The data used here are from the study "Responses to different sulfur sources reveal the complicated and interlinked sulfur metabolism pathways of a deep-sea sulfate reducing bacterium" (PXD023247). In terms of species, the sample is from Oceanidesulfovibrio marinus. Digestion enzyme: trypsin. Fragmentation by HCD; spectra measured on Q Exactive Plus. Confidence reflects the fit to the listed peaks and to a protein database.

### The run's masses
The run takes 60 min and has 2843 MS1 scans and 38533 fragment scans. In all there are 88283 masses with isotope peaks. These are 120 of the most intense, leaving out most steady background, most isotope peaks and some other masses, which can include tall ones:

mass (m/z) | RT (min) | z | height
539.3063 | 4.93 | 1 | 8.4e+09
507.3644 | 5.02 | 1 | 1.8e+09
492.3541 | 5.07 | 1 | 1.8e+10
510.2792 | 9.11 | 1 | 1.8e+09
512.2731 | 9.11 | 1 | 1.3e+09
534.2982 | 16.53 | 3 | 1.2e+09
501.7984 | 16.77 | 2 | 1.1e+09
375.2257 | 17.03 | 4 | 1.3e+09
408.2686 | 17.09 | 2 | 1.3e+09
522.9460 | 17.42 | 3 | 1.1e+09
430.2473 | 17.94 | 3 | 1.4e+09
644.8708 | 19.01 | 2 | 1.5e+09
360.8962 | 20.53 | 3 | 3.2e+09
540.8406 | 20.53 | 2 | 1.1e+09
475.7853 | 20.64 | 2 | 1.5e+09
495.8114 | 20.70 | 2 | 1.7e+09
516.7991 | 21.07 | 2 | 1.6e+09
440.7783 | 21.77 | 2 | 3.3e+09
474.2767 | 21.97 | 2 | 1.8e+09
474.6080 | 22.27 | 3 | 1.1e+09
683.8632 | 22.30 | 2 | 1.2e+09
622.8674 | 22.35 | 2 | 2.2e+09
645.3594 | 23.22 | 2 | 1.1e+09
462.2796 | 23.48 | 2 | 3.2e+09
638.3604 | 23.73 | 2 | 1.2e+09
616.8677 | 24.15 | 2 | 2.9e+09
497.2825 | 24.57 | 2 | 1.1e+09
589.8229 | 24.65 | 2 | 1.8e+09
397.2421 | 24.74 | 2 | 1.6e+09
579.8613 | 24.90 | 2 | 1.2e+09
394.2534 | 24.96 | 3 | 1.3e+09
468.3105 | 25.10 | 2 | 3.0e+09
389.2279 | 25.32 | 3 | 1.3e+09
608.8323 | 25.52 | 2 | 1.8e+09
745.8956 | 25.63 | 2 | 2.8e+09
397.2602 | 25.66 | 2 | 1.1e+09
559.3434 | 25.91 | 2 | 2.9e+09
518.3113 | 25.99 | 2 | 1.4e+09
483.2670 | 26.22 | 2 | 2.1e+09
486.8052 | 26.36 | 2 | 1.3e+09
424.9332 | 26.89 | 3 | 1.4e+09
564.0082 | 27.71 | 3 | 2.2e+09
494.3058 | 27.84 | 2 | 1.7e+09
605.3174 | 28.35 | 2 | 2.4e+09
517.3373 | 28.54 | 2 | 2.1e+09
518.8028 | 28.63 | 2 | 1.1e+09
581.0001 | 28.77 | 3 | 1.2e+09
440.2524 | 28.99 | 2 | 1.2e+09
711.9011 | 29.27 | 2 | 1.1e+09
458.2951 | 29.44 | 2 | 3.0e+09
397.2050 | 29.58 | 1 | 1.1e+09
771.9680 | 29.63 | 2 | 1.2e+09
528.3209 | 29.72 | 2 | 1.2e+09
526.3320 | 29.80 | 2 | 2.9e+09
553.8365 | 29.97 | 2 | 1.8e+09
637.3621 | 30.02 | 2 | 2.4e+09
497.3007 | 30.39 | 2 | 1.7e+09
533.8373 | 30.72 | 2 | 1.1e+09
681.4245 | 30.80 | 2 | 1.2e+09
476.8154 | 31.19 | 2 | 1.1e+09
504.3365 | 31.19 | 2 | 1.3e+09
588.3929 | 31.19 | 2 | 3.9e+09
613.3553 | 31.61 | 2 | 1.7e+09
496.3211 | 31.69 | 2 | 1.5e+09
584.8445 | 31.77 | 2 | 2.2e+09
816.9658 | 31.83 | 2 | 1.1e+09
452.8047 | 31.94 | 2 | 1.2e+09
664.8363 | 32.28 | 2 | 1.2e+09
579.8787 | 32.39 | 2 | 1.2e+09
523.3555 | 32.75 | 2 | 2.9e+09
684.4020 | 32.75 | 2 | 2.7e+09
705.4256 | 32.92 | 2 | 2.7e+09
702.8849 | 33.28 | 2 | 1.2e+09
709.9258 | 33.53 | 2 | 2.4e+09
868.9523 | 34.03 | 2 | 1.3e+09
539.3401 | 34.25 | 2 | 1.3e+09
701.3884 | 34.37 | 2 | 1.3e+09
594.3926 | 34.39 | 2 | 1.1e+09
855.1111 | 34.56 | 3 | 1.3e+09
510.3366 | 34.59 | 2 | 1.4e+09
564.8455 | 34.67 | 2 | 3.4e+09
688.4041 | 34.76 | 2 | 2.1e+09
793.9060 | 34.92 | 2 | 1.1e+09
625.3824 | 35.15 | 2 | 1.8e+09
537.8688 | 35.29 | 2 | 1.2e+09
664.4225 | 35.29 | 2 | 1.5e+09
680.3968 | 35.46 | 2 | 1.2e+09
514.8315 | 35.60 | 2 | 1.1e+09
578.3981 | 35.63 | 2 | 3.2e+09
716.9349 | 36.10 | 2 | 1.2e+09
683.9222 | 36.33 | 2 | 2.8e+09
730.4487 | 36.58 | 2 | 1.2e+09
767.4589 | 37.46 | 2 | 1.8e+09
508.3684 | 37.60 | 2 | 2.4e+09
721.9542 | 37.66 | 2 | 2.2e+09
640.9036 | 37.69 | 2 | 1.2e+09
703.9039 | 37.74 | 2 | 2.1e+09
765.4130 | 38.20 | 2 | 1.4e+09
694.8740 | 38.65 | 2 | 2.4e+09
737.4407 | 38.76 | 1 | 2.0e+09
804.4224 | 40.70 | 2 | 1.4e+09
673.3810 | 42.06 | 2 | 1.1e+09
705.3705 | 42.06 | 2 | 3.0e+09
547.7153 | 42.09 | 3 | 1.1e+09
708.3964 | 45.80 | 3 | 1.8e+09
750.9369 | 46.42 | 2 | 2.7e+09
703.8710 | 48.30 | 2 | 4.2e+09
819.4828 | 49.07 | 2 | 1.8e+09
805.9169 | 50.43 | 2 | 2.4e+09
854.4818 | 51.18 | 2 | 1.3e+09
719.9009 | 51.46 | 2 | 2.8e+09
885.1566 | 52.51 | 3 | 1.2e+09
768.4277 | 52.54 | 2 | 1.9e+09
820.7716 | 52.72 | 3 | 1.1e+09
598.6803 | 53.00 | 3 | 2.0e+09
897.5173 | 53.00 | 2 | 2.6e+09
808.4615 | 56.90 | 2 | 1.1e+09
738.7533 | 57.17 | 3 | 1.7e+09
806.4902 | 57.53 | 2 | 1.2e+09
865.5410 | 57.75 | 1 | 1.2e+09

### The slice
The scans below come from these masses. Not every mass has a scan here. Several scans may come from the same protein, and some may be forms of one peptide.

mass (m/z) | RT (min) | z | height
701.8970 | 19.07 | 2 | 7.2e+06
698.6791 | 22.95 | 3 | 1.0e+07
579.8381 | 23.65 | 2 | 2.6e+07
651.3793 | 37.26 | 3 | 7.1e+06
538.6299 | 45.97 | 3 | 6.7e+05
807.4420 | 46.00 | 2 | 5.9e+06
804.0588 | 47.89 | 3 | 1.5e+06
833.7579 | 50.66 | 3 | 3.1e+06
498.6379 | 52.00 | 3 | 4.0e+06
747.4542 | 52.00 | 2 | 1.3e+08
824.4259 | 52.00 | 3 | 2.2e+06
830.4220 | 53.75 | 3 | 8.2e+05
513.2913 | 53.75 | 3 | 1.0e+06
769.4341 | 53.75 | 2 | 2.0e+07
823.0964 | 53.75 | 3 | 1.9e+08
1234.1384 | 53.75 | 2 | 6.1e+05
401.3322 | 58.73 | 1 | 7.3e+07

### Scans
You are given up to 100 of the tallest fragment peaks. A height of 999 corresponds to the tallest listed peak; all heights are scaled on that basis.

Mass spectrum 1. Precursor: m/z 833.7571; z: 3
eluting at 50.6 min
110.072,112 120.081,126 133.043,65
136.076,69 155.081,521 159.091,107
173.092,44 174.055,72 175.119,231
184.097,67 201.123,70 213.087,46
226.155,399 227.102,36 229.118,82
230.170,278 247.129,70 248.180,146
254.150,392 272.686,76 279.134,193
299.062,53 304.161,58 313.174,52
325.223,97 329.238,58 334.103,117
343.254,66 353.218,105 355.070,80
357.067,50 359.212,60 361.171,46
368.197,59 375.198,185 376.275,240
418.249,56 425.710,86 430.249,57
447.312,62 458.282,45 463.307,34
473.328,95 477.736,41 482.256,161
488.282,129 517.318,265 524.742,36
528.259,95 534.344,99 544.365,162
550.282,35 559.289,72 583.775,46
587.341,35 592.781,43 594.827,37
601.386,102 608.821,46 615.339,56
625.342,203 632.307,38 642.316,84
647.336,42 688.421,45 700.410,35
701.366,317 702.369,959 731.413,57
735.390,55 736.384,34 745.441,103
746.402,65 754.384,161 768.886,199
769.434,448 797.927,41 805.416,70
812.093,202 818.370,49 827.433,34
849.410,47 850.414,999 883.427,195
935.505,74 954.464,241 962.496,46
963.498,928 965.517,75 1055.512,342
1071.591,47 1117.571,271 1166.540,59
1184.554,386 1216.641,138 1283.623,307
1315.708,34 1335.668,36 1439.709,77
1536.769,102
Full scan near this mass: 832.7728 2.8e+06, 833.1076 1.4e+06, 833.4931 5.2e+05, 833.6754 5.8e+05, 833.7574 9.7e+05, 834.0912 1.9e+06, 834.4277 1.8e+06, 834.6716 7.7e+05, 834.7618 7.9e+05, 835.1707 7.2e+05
Interpretation: [+229.1629]-STVW[+31.9898]DLPGVVETAEEHIAER
ID confidence: 90%
Protein: Methyltransferase (E8L03_11155, A0ABX6NI92)
Peaks accounted for:
ion	m/z
y1	175.119
y2	304.161
y3	375.198
y4	488.282
y5	625.342
y5 2+	313.174
y6	754.384
y7	883.427
y8	954.464
y8 2+	477.736
y9	1055.512
y9 2+	528.259
y10	1184.554
y10 2+	592.781
y11	1283.623
y11 2+	642.316
y13	1439.709
y14	1536.769
y14 2+	768.886
b2	418.249
b3	517.318
b4	735.390
b5	850.414
b6	963.498
b8	1117.571
b9	1216.641
b10	1315.708
y10-H2O	1166.540
y10-H2O 2+	583.775
a6	935.505
int. PG	155.081
int. TA	173.092
int. TV	201.123
int. DL	229.118
int. PGV	254.150
int. W[+31.9898]D	334.103
int. PGVV	353.218
imm(H)	110.072
imm(W)	159.091
cleaved tag	230.170

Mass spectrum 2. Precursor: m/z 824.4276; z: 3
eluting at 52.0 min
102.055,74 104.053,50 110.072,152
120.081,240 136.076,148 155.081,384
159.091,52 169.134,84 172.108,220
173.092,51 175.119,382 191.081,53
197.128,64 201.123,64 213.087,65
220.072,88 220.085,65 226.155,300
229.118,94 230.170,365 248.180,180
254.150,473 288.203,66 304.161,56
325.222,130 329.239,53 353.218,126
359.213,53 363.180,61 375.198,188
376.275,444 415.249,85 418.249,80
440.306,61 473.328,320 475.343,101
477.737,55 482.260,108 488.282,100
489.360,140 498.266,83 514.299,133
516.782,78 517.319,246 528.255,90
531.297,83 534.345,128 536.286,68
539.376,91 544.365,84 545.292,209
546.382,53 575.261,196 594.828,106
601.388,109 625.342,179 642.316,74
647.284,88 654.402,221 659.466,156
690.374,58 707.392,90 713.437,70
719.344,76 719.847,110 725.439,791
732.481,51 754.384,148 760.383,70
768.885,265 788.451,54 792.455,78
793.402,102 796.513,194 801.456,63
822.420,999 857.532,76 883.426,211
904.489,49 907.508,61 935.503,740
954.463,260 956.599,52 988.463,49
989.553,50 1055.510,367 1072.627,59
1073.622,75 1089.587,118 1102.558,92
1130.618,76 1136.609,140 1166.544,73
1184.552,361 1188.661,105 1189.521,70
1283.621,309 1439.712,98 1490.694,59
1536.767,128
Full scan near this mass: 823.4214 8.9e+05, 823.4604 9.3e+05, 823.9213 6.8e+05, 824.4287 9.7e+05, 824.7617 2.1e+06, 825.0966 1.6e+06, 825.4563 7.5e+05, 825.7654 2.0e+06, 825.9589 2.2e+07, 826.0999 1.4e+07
Against scan 1, this peptide measures about 27.99 Da lighter. Recurring here: scan 1's y9, y9 2+, y10, y11, y11 2+, y13, y14 and y14 2+. Shifted by that mass: scan 1's b4 to 707.392, b5 to 822.420, b6 to 935.503, b8 to 1089.587.
Interpretation: [+229.1629]-STVW[+3.9949]DLPGVVETAEEHIAER
ID confidence: 90%
Protein: Methyltransferase (E8L03_11155, A0ABX6NI92)
Peaks accounted for:
ion	m/z
y1	175.119
y2	304.161
y3	375.198
y4	488.282
y5	625.342
y6	754.384
y7	883.426
y8	954.463
y8 2+	477.737
y9	1055.510
y9 2+	528.255
y10	1184.552
y11	1283.621
y11 2+	642.316
y13	1439.712
y14	1536.767
y14 2+	768.885
b2	418.249
b3	517.319
b4	707.392
b5	822.420
b6	935.503
b8	1089.587
y10-H2O	1166.544
a6	907.508
int. PGV	254.150
int. PGVV	353.218
int. PGVVE	482.260
imm(E)	102.055
imm(H)	110.072
imm(W)	159.091
cleaved tag	230.170

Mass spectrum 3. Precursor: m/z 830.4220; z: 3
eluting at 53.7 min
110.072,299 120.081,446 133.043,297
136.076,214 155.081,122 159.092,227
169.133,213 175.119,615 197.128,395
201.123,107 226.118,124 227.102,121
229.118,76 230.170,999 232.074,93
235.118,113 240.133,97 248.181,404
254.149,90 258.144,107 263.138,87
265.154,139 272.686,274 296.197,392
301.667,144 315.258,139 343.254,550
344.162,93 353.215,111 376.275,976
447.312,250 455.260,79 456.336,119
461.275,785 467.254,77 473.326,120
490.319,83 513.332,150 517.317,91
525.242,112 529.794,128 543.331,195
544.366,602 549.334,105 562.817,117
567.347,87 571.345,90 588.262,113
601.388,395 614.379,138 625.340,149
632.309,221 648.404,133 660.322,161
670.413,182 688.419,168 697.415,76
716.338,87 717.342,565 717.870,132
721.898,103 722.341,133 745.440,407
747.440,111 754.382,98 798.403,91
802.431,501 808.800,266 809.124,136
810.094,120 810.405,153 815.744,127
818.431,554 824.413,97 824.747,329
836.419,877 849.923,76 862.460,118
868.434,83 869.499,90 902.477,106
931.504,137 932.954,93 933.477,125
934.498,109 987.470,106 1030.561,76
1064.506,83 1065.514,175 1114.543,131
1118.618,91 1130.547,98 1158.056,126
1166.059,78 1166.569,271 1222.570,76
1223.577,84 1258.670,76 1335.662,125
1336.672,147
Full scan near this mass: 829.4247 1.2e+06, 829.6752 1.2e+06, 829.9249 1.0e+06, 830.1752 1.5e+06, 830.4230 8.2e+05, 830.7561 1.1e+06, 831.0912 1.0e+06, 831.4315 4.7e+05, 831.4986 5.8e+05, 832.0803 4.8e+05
Interpretation: [+229.1629]-STVWDLPGVVETAEEHIAER and a sodium ion in place of a proton (+21.982 Da), position not fixed by the fragments
ID confidence: 30%
Protein: Methyltransferase (E8L03_11155, A0ABX6NI92), if the peptide is right
Peaks accounted for:
ion	m/z
y1	175.119
y5	625.340
y6	754.382
y15 2+	836.419
b3	517.317
b5	818.431
b6	931.504
b19 2+	1158.056
y13-H2O 2+	722.341
p-H2O 3+	824.413
p-NH3 3+	824.747
imm(H)	110.072
imm(W)	159.092
cleaved tag	230.170

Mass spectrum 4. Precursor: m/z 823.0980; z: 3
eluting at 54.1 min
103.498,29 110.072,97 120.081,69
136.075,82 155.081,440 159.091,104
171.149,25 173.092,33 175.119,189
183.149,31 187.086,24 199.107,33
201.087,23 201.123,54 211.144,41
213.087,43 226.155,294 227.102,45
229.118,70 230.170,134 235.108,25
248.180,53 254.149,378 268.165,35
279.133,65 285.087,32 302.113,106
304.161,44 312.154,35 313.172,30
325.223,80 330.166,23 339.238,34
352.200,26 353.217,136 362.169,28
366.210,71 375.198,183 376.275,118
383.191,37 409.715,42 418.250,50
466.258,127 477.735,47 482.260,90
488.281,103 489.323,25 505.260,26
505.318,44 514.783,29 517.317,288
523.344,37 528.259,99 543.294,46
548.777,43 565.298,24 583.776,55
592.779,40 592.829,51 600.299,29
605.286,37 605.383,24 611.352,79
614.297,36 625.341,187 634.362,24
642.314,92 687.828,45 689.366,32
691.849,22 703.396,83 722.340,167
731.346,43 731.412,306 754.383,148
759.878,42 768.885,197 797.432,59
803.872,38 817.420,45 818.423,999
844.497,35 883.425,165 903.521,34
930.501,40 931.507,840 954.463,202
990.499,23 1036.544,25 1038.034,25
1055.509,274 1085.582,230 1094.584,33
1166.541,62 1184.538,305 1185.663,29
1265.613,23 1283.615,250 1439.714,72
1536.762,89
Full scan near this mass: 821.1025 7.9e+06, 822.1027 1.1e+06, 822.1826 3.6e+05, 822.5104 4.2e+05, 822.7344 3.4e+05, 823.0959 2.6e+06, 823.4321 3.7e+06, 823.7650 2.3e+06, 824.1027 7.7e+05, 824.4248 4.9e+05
Against scan 2, this peptide measures about 3.99 Da lighter. Recurring here: that scan's y8 2+, y9, y9 2+, y11, y11 2+, y13, y14 and y14 2+. Moved by the same mass: that scan's b4 to 703.396, b5 to 818.423, b6 to 931.507, b8 to 1085.582.
Interpretation: [+229.1629]-STVWDLPGVVETAEEHIAER
ID confidence: 99%
Protein: Methyltransferase (E8L03_11155, A0ABX6NI92)
Peaks accounted for:
ion	m/z
y1	175.119
y2	304.161
y3	375.198
y4	488.281
y5	625.341
y5 2+	313.172
y6	754.383
y7	883.425
y8	954.463
y8 2+	477.735
y9	1055.509
y9 2+	528.259
y10 2+	592.779
y11	1283.615
y11 2+	642.314
y12 2+	691.849
y13	1439.714
y14	1536.762
y14 2+	768.885
b2	418.250
b3	517.317
b4	703.396
b5	818.423
b6	931.507
b8	1085.582
b16 2+	990.499
y10-H2O	1166.541
y10-H2O 2+	583.776
y11-H2O	1265.613
y14-H2O 2+	759.878
b17-H2O 2+	1038.034
a3	489.323
p-NH3 3+	817.420
int. PG	155.081
int. TA	173.092
int. LP-CO	183.149
int. AE	201.087
int. TV	201.123
int. LP	211.144
int. DL	229.118
int. PGV	254.149
int. LPG	268.165
int. WD	302.113
int. VET-H2O	312.154
int. VET	330.166
int. PGVV	353.217
int. DLPG	383.191
int. PGVVE	482.260
imm(H)	110.072
imm(W)	159.091
cleaved tag	230.170
Looks chimeric with: [+229.1629]-MLHWPDSMFSYIPEEK[+229.1629] [z=3] - y1 376.275, y2 505.318, b3 611.352, y3 634.362, y4 731.412, b4 797.432, y5 844.497, y7 1094.584

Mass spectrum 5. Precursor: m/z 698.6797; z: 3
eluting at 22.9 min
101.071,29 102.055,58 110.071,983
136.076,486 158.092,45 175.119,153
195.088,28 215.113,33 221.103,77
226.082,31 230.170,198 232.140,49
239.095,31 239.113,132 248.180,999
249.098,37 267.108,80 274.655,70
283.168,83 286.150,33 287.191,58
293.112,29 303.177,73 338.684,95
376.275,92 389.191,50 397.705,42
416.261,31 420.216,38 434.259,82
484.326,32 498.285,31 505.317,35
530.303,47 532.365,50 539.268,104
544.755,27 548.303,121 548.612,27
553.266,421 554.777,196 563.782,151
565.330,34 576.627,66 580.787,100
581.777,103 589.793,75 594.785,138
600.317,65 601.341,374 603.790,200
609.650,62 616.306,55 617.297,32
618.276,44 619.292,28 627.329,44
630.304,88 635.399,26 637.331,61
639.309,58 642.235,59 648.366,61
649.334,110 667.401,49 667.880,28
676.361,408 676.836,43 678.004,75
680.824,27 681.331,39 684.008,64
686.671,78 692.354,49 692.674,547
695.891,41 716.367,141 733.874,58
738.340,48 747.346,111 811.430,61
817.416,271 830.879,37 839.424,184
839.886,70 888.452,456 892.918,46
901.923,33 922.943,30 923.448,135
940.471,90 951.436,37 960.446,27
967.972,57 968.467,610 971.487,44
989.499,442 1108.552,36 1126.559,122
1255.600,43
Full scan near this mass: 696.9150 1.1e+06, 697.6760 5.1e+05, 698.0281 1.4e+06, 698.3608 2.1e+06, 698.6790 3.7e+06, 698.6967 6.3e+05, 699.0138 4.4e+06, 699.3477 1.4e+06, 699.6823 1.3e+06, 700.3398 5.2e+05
Interpretation: [+229.1629]-GFNQYEHTATDANLAGR
ID confidence: 99%
Protein: PAS domain-containing protein (E8L03_03635, A0ABX6NBV5)
Peaks accounted for:
ion	m/z
y1	175.119
y2	232.140
y3	303.177
y4	416.261
y5	530.303
y6	601.341
y7	716.367
y8	817.416
y9	888.452
y10	989.499
y11	1126.559
y11 2+	563.782
y12	1255.600
y15 2+	830.879
b1	287.191
b2	434.259
b3	548.303
b4	676.361
b5	839.424
b6	968.467
b7 2+	553.266
b8 2+	603.790
b9 2+	639.309
b11 2+	747.346
b13 2+	839.886
y1-NH3	158.092
y2-NH3	215.113
y3-NH3	286.150
y10-H2O	971.487
y11-H2O	1108.552
y11-H2O 2+	554.777
b6-NH3	951.436
b7-NH3 2+	544.755
b8-H2O 2+	594.785
b9-H2O 2+	630.304
b10-H2O 2+	680.824
b11-H2O 2+	738.340
b15-H2O 2+	922.943
a4	648.366
a5	811.430
a6	940.471
p-H2O 3+	692.674
int. HT-H2O	221.103
int. HT	239.113
int. EH-H2O	249.098
int. EH	267.108
int. YE	293.112
imm(Q)	101.071
imm(E)	102.055
imm(H)	110.071
imm(Y)	136.076
cleaved tag	230.170
b10-H2O 2+ isotope	681.331

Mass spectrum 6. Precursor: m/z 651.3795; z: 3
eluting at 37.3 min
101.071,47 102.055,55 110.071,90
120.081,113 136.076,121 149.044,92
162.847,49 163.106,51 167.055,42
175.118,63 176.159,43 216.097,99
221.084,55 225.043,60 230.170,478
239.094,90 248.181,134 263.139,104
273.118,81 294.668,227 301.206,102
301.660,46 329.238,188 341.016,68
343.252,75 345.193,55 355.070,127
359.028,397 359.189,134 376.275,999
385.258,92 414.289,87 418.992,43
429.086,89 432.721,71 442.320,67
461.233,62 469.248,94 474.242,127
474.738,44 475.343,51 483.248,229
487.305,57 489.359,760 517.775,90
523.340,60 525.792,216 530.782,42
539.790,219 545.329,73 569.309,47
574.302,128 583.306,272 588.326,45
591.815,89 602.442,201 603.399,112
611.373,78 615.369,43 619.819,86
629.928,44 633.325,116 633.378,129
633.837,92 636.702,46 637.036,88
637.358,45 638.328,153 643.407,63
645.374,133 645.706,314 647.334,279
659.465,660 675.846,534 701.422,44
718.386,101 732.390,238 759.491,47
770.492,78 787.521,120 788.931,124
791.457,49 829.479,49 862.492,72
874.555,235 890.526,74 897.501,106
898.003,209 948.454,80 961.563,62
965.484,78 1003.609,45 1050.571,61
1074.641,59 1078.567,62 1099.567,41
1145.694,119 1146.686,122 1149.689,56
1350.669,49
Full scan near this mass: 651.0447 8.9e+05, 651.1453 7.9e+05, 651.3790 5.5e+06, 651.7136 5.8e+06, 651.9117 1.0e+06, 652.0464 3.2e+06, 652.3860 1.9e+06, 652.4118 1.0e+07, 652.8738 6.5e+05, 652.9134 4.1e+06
Interpretation: [+229.1629]-SRDEFTISQGLIK[+229.1629]
ID confidence: 99%
Protein: PAS domain-containing protein (E8L03_03635, A0ABX6NBV5)
Peaks accounted for:
ion	m/z
y1	376.275
y2	489.359
y3	602.442
y4	659.465
y5	787.521
y6	874.555
b3	588.326
b3 2+	294.668
b4 2+	359.189
b5 2+	432.721
b6	965.484
b6 2+	483.248
b7	1078.567
b7 2+	539.790
b8 2+	583.306
b9 2+	647.334
b10 2+	675.846
b11 2+	732.390
b12 2+	788.931
y5-NH3	770.492
b6-NH3	948.454
b6-H2O 2+	474.242
b6-NH3 2+	474.738
b7-H2O 2+	530.782
b8-H2O 2+	574.302
b9-H2O 2+	638.328
a7	1050.571
p-H2O 3+	645.374
p-NH3 3+	645.706
int. SQ	216.097
int. SQG	273.118
imm(Q)	101.071
imm(E)	102.055
imm(F)	120.081
cleaved tag	230.170

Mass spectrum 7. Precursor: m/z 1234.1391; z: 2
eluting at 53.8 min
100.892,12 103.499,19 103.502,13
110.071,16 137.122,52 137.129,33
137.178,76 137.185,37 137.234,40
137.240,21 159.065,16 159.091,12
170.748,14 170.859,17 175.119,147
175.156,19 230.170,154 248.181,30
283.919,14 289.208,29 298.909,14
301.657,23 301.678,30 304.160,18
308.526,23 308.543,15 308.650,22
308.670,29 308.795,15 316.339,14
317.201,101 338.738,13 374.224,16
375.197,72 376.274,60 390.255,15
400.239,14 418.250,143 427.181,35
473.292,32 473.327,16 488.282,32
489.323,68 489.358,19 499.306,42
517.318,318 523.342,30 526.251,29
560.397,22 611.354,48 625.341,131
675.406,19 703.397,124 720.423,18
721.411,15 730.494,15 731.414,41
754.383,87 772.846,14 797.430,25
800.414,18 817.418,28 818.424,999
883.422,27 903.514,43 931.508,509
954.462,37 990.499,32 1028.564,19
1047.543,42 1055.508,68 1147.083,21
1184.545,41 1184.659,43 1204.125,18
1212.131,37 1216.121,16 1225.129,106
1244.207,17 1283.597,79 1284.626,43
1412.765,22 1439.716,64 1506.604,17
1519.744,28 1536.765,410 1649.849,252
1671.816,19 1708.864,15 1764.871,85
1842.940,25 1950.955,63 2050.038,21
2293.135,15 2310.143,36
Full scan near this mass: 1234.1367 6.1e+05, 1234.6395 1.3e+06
Same neutral mass as scan 4, at another charge and at about the same time. Shared peaks include that scan's y4, y5, y6, y7, y8, y9, y13 and y14.
Interpretation: [+229.1629]-STVWDLPGVVETAEEHIAER
ID confidence: 99%
Protein: Methyltransferase (E8L03_11155, A0ABX6NI92)
Peaks accounted for:
ion	m/z
y1	175.119
y2	304.160
y3	375.197
y4	488.282
y5	625.341
y6	754.383
y7	883.422
y8	954.462
y9	1055.508
y10	1184.545
y13	1439.716
y14	1536.765
y15	1649.849
y16	1764.871
y17	1950.955
y18	2050.038
b1	317.201
b2	418.250
b3	517.318
b4	703.397
b5	818.424
b6	931.508
b7	1028.564
b9	1184.659
b11	1412.765
b15	1842.940
b16 2+	990.499
b19	2293.135
b19 2+	1147.083
y14-NH3	1519.744
b2-H2O	400.239
b3-H2O	499.306
b5-H2O	800.414
a1	289.208
a2	390.255
a3	489.323
a4	675.406
a6	903.514
p-H2O 2+	1225.129
imm(H)	110.071
imm(W)	159.091
cleaved tag	230.170

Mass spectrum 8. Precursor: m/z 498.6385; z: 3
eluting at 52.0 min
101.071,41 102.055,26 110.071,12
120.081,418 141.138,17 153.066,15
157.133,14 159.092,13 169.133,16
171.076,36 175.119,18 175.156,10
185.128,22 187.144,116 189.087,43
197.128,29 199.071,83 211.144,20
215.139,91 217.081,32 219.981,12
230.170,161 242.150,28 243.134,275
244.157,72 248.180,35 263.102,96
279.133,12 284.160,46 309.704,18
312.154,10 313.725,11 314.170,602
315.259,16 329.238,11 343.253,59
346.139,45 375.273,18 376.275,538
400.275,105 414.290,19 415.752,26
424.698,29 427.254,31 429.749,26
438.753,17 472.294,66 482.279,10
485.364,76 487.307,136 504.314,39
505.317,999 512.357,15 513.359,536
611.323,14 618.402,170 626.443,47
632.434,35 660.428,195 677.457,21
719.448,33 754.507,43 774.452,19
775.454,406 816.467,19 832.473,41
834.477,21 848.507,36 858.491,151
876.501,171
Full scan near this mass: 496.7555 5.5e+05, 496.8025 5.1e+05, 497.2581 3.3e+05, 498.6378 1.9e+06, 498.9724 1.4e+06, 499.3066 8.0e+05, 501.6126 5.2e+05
Interpretation: [+229.1629]-LGLFDTLEK[+229.1629]
ID confidence: 99%
Protein: Methyltransferase (E8L03_11155, A0ABX6NI92)
Peaks accounted for:
ion	m/z
y1	376.275
y2	505.317
y3	618.402
y3 2+	309.704
y4	719.448
y5	834.477
b1	343.253
b2	400.275
b3	513.359
b4	660.428
b5	775.454
b6	876.501
y2-H2O	487.307
y2-H2O 2+	244.157
y5-H2O	816.467
b6-H2O	858.491
a1	315.259
a3	485.364
a4	632.434
a6	848.507
int. TL-CO	187.144
int. DT-CO	189.087
int. TL-H2O	197.128
int. DT-H2O	199.071
int. TL	215.139
int. DT	217.081
int. LE	243.134
int. FD	263.102
imm(E)	102.055
imm(F)	120.081
cleaved tag	230.170

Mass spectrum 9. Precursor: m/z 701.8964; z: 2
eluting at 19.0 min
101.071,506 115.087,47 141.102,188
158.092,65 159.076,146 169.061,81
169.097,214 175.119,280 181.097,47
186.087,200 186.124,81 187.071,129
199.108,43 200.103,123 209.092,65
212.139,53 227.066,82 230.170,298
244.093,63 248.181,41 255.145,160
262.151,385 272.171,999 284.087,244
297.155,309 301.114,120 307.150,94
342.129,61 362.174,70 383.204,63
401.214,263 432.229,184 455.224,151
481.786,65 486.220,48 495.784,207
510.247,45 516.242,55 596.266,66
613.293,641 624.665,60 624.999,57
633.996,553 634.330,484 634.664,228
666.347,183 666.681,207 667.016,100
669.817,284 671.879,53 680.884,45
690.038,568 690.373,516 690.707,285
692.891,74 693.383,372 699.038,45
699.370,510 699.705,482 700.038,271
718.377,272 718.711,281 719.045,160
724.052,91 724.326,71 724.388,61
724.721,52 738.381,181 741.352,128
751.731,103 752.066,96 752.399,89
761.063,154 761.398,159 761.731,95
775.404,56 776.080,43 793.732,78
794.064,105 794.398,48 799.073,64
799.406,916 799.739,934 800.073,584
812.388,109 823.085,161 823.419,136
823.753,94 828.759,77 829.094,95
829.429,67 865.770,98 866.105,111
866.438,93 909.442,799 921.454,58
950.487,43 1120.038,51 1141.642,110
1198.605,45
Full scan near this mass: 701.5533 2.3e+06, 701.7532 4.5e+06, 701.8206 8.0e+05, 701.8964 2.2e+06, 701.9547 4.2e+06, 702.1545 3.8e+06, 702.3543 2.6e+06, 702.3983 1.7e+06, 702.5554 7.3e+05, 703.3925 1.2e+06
Interpretation: no confident match
Several fragments fit a peptide of similar m/z: [+229.1629]-SDSNK[+229.1629]PLC[+57.0215]DRPGGGPVGQDAQPAQPDEPR [z=5] - y1 175.119, y2 272.171, y3 401.214, b2 432.229, y4 516.242, y5 613.293, y6 741.352, y7 812.388, y8 909.442

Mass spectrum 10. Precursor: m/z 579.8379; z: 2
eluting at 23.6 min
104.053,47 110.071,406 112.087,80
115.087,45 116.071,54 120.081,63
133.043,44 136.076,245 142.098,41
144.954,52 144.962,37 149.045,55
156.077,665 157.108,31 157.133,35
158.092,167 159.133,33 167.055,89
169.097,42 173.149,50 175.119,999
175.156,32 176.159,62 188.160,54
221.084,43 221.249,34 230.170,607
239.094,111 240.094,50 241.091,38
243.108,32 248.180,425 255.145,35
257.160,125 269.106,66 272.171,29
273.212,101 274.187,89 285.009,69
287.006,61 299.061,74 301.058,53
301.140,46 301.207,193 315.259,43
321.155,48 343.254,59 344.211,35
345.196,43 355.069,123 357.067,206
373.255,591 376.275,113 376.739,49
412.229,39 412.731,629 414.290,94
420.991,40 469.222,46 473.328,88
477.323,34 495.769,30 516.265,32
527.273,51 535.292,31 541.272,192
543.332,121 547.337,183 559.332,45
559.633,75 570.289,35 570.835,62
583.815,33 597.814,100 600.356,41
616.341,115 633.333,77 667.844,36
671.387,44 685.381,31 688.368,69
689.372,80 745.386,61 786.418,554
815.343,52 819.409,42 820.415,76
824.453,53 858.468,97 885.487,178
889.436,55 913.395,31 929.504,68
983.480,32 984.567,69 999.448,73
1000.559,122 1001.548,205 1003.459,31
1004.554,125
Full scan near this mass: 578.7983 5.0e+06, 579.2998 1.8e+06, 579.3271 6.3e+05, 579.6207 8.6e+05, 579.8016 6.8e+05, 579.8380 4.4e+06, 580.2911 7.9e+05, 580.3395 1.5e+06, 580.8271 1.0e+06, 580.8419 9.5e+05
Interpretation: [+229.1629]-ALEGADVVR
ID confidence: 99%
Protein: PAS domain-containing protein (E8L03_03635, A0ABX6NBV5)
Peaks accounted for:
ion	m/z
y1	175.119
y2	274.187
y3	373.255
y6	616.341
y7	745.386
y8	858.468
b1	301.207
b2	414.290
b3	543.332
b4	600.356
b5	671.387
b6	786.418
b7	885.487
y1-H2O	157.108
y1-NH3	158.092
y2-NH3	257.160
a1	273.212
p-H2O 2+	570.835
imm(R-NH3)	112.087
cleaved tag	230.170
Looks chimeric with: [+229.1629]-LSEEMYR [z=2] - y3 469.222, b3 559.332, b4 688.368, b5 819.409

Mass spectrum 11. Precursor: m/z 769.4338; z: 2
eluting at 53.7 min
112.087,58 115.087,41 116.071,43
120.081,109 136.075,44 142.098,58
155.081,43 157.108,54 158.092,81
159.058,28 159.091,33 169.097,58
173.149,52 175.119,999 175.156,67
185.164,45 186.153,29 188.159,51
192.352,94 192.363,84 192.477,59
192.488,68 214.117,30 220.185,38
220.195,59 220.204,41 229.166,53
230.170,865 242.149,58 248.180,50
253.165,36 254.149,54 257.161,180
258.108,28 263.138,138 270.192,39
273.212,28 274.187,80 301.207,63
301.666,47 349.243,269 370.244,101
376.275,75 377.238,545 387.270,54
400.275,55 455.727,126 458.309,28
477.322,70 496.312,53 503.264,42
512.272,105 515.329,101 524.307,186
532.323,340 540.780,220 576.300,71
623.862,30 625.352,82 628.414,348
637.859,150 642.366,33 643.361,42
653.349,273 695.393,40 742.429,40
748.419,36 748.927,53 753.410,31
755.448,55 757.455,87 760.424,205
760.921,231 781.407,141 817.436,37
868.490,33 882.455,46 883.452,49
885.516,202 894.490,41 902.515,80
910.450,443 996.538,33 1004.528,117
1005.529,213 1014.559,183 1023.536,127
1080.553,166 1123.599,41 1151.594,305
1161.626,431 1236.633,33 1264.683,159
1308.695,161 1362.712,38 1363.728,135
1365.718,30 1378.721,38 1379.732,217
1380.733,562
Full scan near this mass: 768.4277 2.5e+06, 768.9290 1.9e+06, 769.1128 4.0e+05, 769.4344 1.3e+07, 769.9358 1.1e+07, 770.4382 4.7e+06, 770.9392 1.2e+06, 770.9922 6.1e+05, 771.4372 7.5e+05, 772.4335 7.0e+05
Interpretation: [+229.1629]-FFEQELGALVR
ID confidence: 99%
Protein: Dihydropteroate synthase (folP, A0ABX6NDA0)
Peaks accounted for:
ion	m/z
y1	175.119
y2	274.187
y3	387.270
y4	458.309
y5	515.329
y6	628.414
y7	757.455
y8	885.516
y9	1014.559
y10	1161.626
b1	377.238
b2	524.307
b3	653.349
b4	781.407
b5	910.450
b6	1023.536
b7	1080.553
b8	1151.594
b9	1264.683
y1-H2O	157.108
y1-NH3	158.092
y2-NH3	257.161
y3-NH3	370.244
y8-NH3	868.490
y9-H2O	996.538
b6-H2O	1005.529
a1	349.243
a2	496.312
a3	625.352
a4	753.410
a5	882.455
a8	1123.599
p-H2O 2+	760.424
p-NH3 2+	760.921
int. LGA	242.149
int. EQ	258.108
imm(R-NH3)	112.087
imm(F)	120.081
cleaved tag	230.170
a5 isotope	883.452

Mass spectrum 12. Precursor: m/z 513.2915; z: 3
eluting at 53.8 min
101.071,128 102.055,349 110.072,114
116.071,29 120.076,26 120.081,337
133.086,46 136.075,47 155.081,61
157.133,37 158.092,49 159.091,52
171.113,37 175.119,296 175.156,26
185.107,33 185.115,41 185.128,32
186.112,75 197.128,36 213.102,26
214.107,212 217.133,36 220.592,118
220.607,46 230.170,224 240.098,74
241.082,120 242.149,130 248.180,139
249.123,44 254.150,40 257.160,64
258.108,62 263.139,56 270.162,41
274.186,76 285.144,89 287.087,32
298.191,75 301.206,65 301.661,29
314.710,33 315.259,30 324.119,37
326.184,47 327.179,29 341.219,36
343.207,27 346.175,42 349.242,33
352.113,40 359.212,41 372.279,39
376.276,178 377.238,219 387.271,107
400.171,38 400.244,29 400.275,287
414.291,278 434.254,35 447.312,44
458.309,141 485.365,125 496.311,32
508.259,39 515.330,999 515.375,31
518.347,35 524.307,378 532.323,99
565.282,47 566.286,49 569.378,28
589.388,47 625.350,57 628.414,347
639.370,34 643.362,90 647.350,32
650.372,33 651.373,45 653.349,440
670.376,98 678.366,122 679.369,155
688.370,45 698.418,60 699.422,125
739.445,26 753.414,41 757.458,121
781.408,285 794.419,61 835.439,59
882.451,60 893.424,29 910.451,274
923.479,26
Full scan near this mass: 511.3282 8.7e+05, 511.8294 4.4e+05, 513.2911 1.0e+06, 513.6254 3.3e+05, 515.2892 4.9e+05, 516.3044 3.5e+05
Same neutral mass as scan 11, in a different charge state and at about the same time. The peaks in common include that scan's b5, y1, y2, y3, y4, y5, y6 and y7.
Interpretation: [+229.1629]-FFEQELGALVR
ID confidence: 99%
Protein: Dihydropteroate synthase (folP, A0ABX6NDA0)
Peaks accounted for:
ion	m/z
y1	175.119
y2	274.186
y3	387.271
y4	458.309
y5	515.330
y6	628.414
y6 2+	314.710
y7	757.458
b1	377.238
b2	524.307
b3	653.349
b4	781.408
b5	910.451
y1-NH3	158.092
y2-NH3	257.160
y7-H2O	739.445
y8-H2O 2+	434.254
b5-NH3	893.424
a1	349.242
a2	496.311
a3	625.350
a4	753.414
a5	882.451
int. AL-CO	157.133
int. LG	171.113
int. AL	185.128
int. EQ-H2O	240.098
int. LGA	242.149
int. EQ	258.108
int. GALV	341.219
imm(Q)	101.071
imm(E)	102.055
imm(F)	120.081
cleaved tag	230.170

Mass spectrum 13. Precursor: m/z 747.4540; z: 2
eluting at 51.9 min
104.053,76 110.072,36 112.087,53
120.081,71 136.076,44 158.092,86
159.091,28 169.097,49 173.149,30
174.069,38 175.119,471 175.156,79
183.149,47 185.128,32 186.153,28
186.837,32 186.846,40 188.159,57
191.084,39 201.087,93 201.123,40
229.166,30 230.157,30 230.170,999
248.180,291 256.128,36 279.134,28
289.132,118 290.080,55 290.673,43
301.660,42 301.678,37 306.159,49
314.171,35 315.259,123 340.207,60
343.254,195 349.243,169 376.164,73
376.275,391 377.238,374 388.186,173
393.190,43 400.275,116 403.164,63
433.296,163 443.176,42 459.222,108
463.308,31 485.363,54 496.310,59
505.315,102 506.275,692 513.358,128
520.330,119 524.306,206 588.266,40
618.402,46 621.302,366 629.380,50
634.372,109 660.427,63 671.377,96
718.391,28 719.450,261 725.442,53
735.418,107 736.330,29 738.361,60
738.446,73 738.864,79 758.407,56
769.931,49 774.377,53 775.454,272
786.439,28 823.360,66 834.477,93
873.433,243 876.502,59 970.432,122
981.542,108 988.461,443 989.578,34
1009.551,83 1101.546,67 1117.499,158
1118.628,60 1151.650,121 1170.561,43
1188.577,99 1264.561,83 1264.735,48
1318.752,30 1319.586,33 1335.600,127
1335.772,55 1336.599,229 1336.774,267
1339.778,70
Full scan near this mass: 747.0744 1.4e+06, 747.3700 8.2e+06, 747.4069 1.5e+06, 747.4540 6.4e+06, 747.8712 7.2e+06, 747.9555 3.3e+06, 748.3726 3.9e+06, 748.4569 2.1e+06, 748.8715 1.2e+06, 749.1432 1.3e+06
The same neutral mass as scan 8, at another charge and at about the same time. Shared peaks include scan 8's b4, b5, b6, y1, y2, y3, y4 and y5.
Interpretation: [+229.1629]-LGLFDTLEK[+229.1629]
ID confidence: 99%
Protein: Methyltransferase (E8L03_11155, A0ABX6NI92)
Peaks accounted for:
ion	m/z
y1	376.275
y2	505.315
y3	618.402
y4	719.450
y5	834.477
y6	981.542
y8	1151.650
b1	343.254
b2	400.275
b3	513.358
b4	660.427
b5	775.454
b6	876.502
b7	989.578
b8	1118.628
a1	315.259
a3	485.363
p-H2O 2+	738.446
imm(F)	120.081
cleaved tag	230.170
Looks chimeric with: [+229.1629]-FFFSDDLSMR [z=2] - y1 175.119, y2 306.159, y3 393.190, y4 506.275, b2 524.306, y5 621.302, b3 671.377, y6 736.330, b4 758.407, y7 823.360, b5 873.433, y8 970.432, b6 988.461, b7 1101.546, y9 1117.499, b8 1188.577

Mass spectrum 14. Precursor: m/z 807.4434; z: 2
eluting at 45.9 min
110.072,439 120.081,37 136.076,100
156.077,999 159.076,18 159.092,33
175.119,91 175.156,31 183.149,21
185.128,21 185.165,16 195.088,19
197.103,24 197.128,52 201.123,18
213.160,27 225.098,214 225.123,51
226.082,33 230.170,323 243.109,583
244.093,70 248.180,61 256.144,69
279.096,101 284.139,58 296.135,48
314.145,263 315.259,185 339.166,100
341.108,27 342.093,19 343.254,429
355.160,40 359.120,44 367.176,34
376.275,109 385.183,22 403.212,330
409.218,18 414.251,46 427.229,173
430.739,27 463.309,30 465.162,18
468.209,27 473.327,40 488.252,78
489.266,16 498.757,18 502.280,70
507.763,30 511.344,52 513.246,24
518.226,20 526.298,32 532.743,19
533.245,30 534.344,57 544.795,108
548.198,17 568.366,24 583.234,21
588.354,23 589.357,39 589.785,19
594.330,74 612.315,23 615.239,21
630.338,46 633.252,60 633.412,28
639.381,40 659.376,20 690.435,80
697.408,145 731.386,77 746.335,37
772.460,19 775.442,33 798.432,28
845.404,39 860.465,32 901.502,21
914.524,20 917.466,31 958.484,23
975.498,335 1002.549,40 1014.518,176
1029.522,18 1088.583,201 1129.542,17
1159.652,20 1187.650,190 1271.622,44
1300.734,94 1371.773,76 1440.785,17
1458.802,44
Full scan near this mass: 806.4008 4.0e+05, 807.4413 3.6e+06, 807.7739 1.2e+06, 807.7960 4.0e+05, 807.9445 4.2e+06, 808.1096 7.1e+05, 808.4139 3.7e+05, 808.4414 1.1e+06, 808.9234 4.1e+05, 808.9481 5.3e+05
Interpretation: [+229.1629]-LPAGEYDLVLASH
ID confidence: 99%
Protein: Methyltransferase (E8L03_11155, A0ABX6NI92)
Peaks accounted for:
ion	m/z
y1	156.077
y2	243.109
y3	314.145
y4	427.229
y5	526.298
y6	639.381
y8	917.466
y12	1271.622
b1	343.254
b3	511.344
b4	568.366
b5	697.408
b6	860.465
b7	975.498
b8	1088.583
b9	1187.650
b10	1300.734
b11	1371.773
b12	1458.802
y2-H2O	225.098
y3-H2O	296.135
y4-H2O	409.218
b12-H2O	1440.785
a1	315.259
a9	1159.652
p-H2O 2+	798.432
int. AS	159.076
int. LA	185.128
int. LV-CO	185.165
int. LV	213.160
int. YD	279.096
int. PAGE	355.160
int. GEYD	465.162
int. PAGEY	518.226
int. PAGEYD	633.252
imm(H)	110.072
imm(Y)	136.076
cleaved tag	230.170

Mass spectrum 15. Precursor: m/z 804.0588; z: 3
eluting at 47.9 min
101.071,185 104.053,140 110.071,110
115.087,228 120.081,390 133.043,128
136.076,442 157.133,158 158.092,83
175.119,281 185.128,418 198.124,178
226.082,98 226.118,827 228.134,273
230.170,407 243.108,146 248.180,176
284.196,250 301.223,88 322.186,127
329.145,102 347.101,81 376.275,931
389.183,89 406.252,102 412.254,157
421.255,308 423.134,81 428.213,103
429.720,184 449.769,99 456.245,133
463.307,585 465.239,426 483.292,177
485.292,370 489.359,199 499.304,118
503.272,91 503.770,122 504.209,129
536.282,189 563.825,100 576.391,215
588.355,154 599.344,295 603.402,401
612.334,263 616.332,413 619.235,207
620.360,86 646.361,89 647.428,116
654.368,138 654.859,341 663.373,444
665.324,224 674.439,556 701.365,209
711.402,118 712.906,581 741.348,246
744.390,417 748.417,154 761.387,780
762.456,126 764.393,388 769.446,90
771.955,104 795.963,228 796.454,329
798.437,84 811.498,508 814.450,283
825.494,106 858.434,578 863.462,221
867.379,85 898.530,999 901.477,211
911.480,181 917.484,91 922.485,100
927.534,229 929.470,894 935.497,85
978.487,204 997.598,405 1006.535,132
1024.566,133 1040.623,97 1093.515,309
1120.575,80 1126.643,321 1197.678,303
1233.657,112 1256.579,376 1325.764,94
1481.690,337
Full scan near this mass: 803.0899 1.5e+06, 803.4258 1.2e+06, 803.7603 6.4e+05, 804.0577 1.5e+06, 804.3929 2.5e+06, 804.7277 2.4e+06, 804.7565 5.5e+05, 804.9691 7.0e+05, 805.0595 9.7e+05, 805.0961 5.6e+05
Interpretation: [+229.1629]-PGTMQNAPQYDDVVEDVFR
ID confidence: 99%
Protein: Dihydropteroate synthase (folP, A0ABX6NDA0)
Peaks accounted for:
ion	m/z
y1	175.119
y2	322.186
y3	421.255
y4	536.282
y5	665.324
y6	764.393
y7	863.462
y8	978.487
y9	1093.515
y10	1256.579
y12	1481.690
y12 2+	741.348
b3	485.292
b4	616.332
b5	744.390
b6	858.434
b7	929.470
y1-NH3	158.092
a7	901.477
int. PQY	389.183
int. PQYD	504.209
int. PQYDD	619.235
imm(Q)	101.071
imm(M)	104.053
imm(F)	120.081
imm(Y)	136.076
cleaved tag	230.170

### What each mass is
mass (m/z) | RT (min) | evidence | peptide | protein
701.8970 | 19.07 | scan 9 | unknown | -
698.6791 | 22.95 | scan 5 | [+229.1629]-GFNQYEHTATDANLAGR | PAS domain-containing protein (A0ABX6NBV5)
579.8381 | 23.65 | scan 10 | [+229.1629]-ALEGADVVR | PAS domain-containing protein (A0ABX6NBV5)
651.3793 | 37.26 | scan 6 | [+229.1629]-SRDEFTISQGLIK[+229.1629] | PAS domain-containing protein (A0ABX6NBV5)
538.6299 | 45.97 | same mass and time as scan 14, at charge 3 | [+229.1629]-LPAGEYDLVLASH | Methyltransferase (A0ABX6NI92)
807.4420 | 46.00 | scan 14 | [+229.1629]-LPAGEYDLVLASH | Methyltransferase (A0ABX6NI92)
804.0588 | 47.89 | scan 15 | [+229.1629]-PGTMQNAPQYDDVVEDVFR | folP
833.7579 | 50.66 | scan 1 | [+229.1629]-STVW[+31.9898]DLPGVVETAEEHIAER | Methyltransferase (A0ABX6NI92)
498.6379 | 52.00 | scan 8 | [+229.1629]-LGLFDTLEK[+229.1629] | Methyltransferase (A0ABX6NI92)
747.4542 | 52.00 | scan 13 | [+229.1629]-LGLFDTLEK[+229.1629] | Methyltransferase (A0ABX6NI92)
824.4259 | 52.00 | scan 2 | [+229.1629]-STVW[+3.9949]DLPGVVETAEEHIAER | Methyltransferase (A0ABX6NI92)
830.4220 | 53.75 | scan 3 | [+229.1629]-STVWDLPGVVETAEEHIAER plus a sodium ion in place of a proton (+21.982 Da), site not determined (only a guess) | Methyltransferase (A0ABX6NI92), if the peptide is right
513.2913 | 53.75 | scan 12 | [+229.1629]-FFEQELGALVR | folP
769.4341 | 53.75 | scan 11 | [+229.1629]-FFEQELGALVR | folP
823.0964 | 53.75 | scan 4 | [+229.1629]-STVWDLPGVVETAEEHIAER | Methyltransferase (A0ABX6NI92)
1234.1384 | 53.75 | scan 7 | [+229.1629]-STVWDLPGVVETAEEHIAER | Methyltransferase (A0ABX6NI92)
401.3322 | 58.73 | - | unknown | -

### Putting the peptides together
- Scans 1, 2, 4, 7, 8, 13 and 14: 3 peptides of Methyltransferase (E8L03_11155, A0ABX6NI92). These scans cover residues 30-38, 191-210 and 228-240 of its 335 residues. Scan 3 may belong here too.
- Scans 5, 6 and 10: 3 peptides of PAS domain-containing protein (E8L03_03635, A0ABX6NBV5). These scans cover residues 47-63, 208-220 and 612-620 of its 820 residues.
- Scans 11, 12 and 15: 2 peptides of Dihydropteroate synthase (folP, A0ABX6NDA0). These scans cover residues 177-206 of its 311 residues.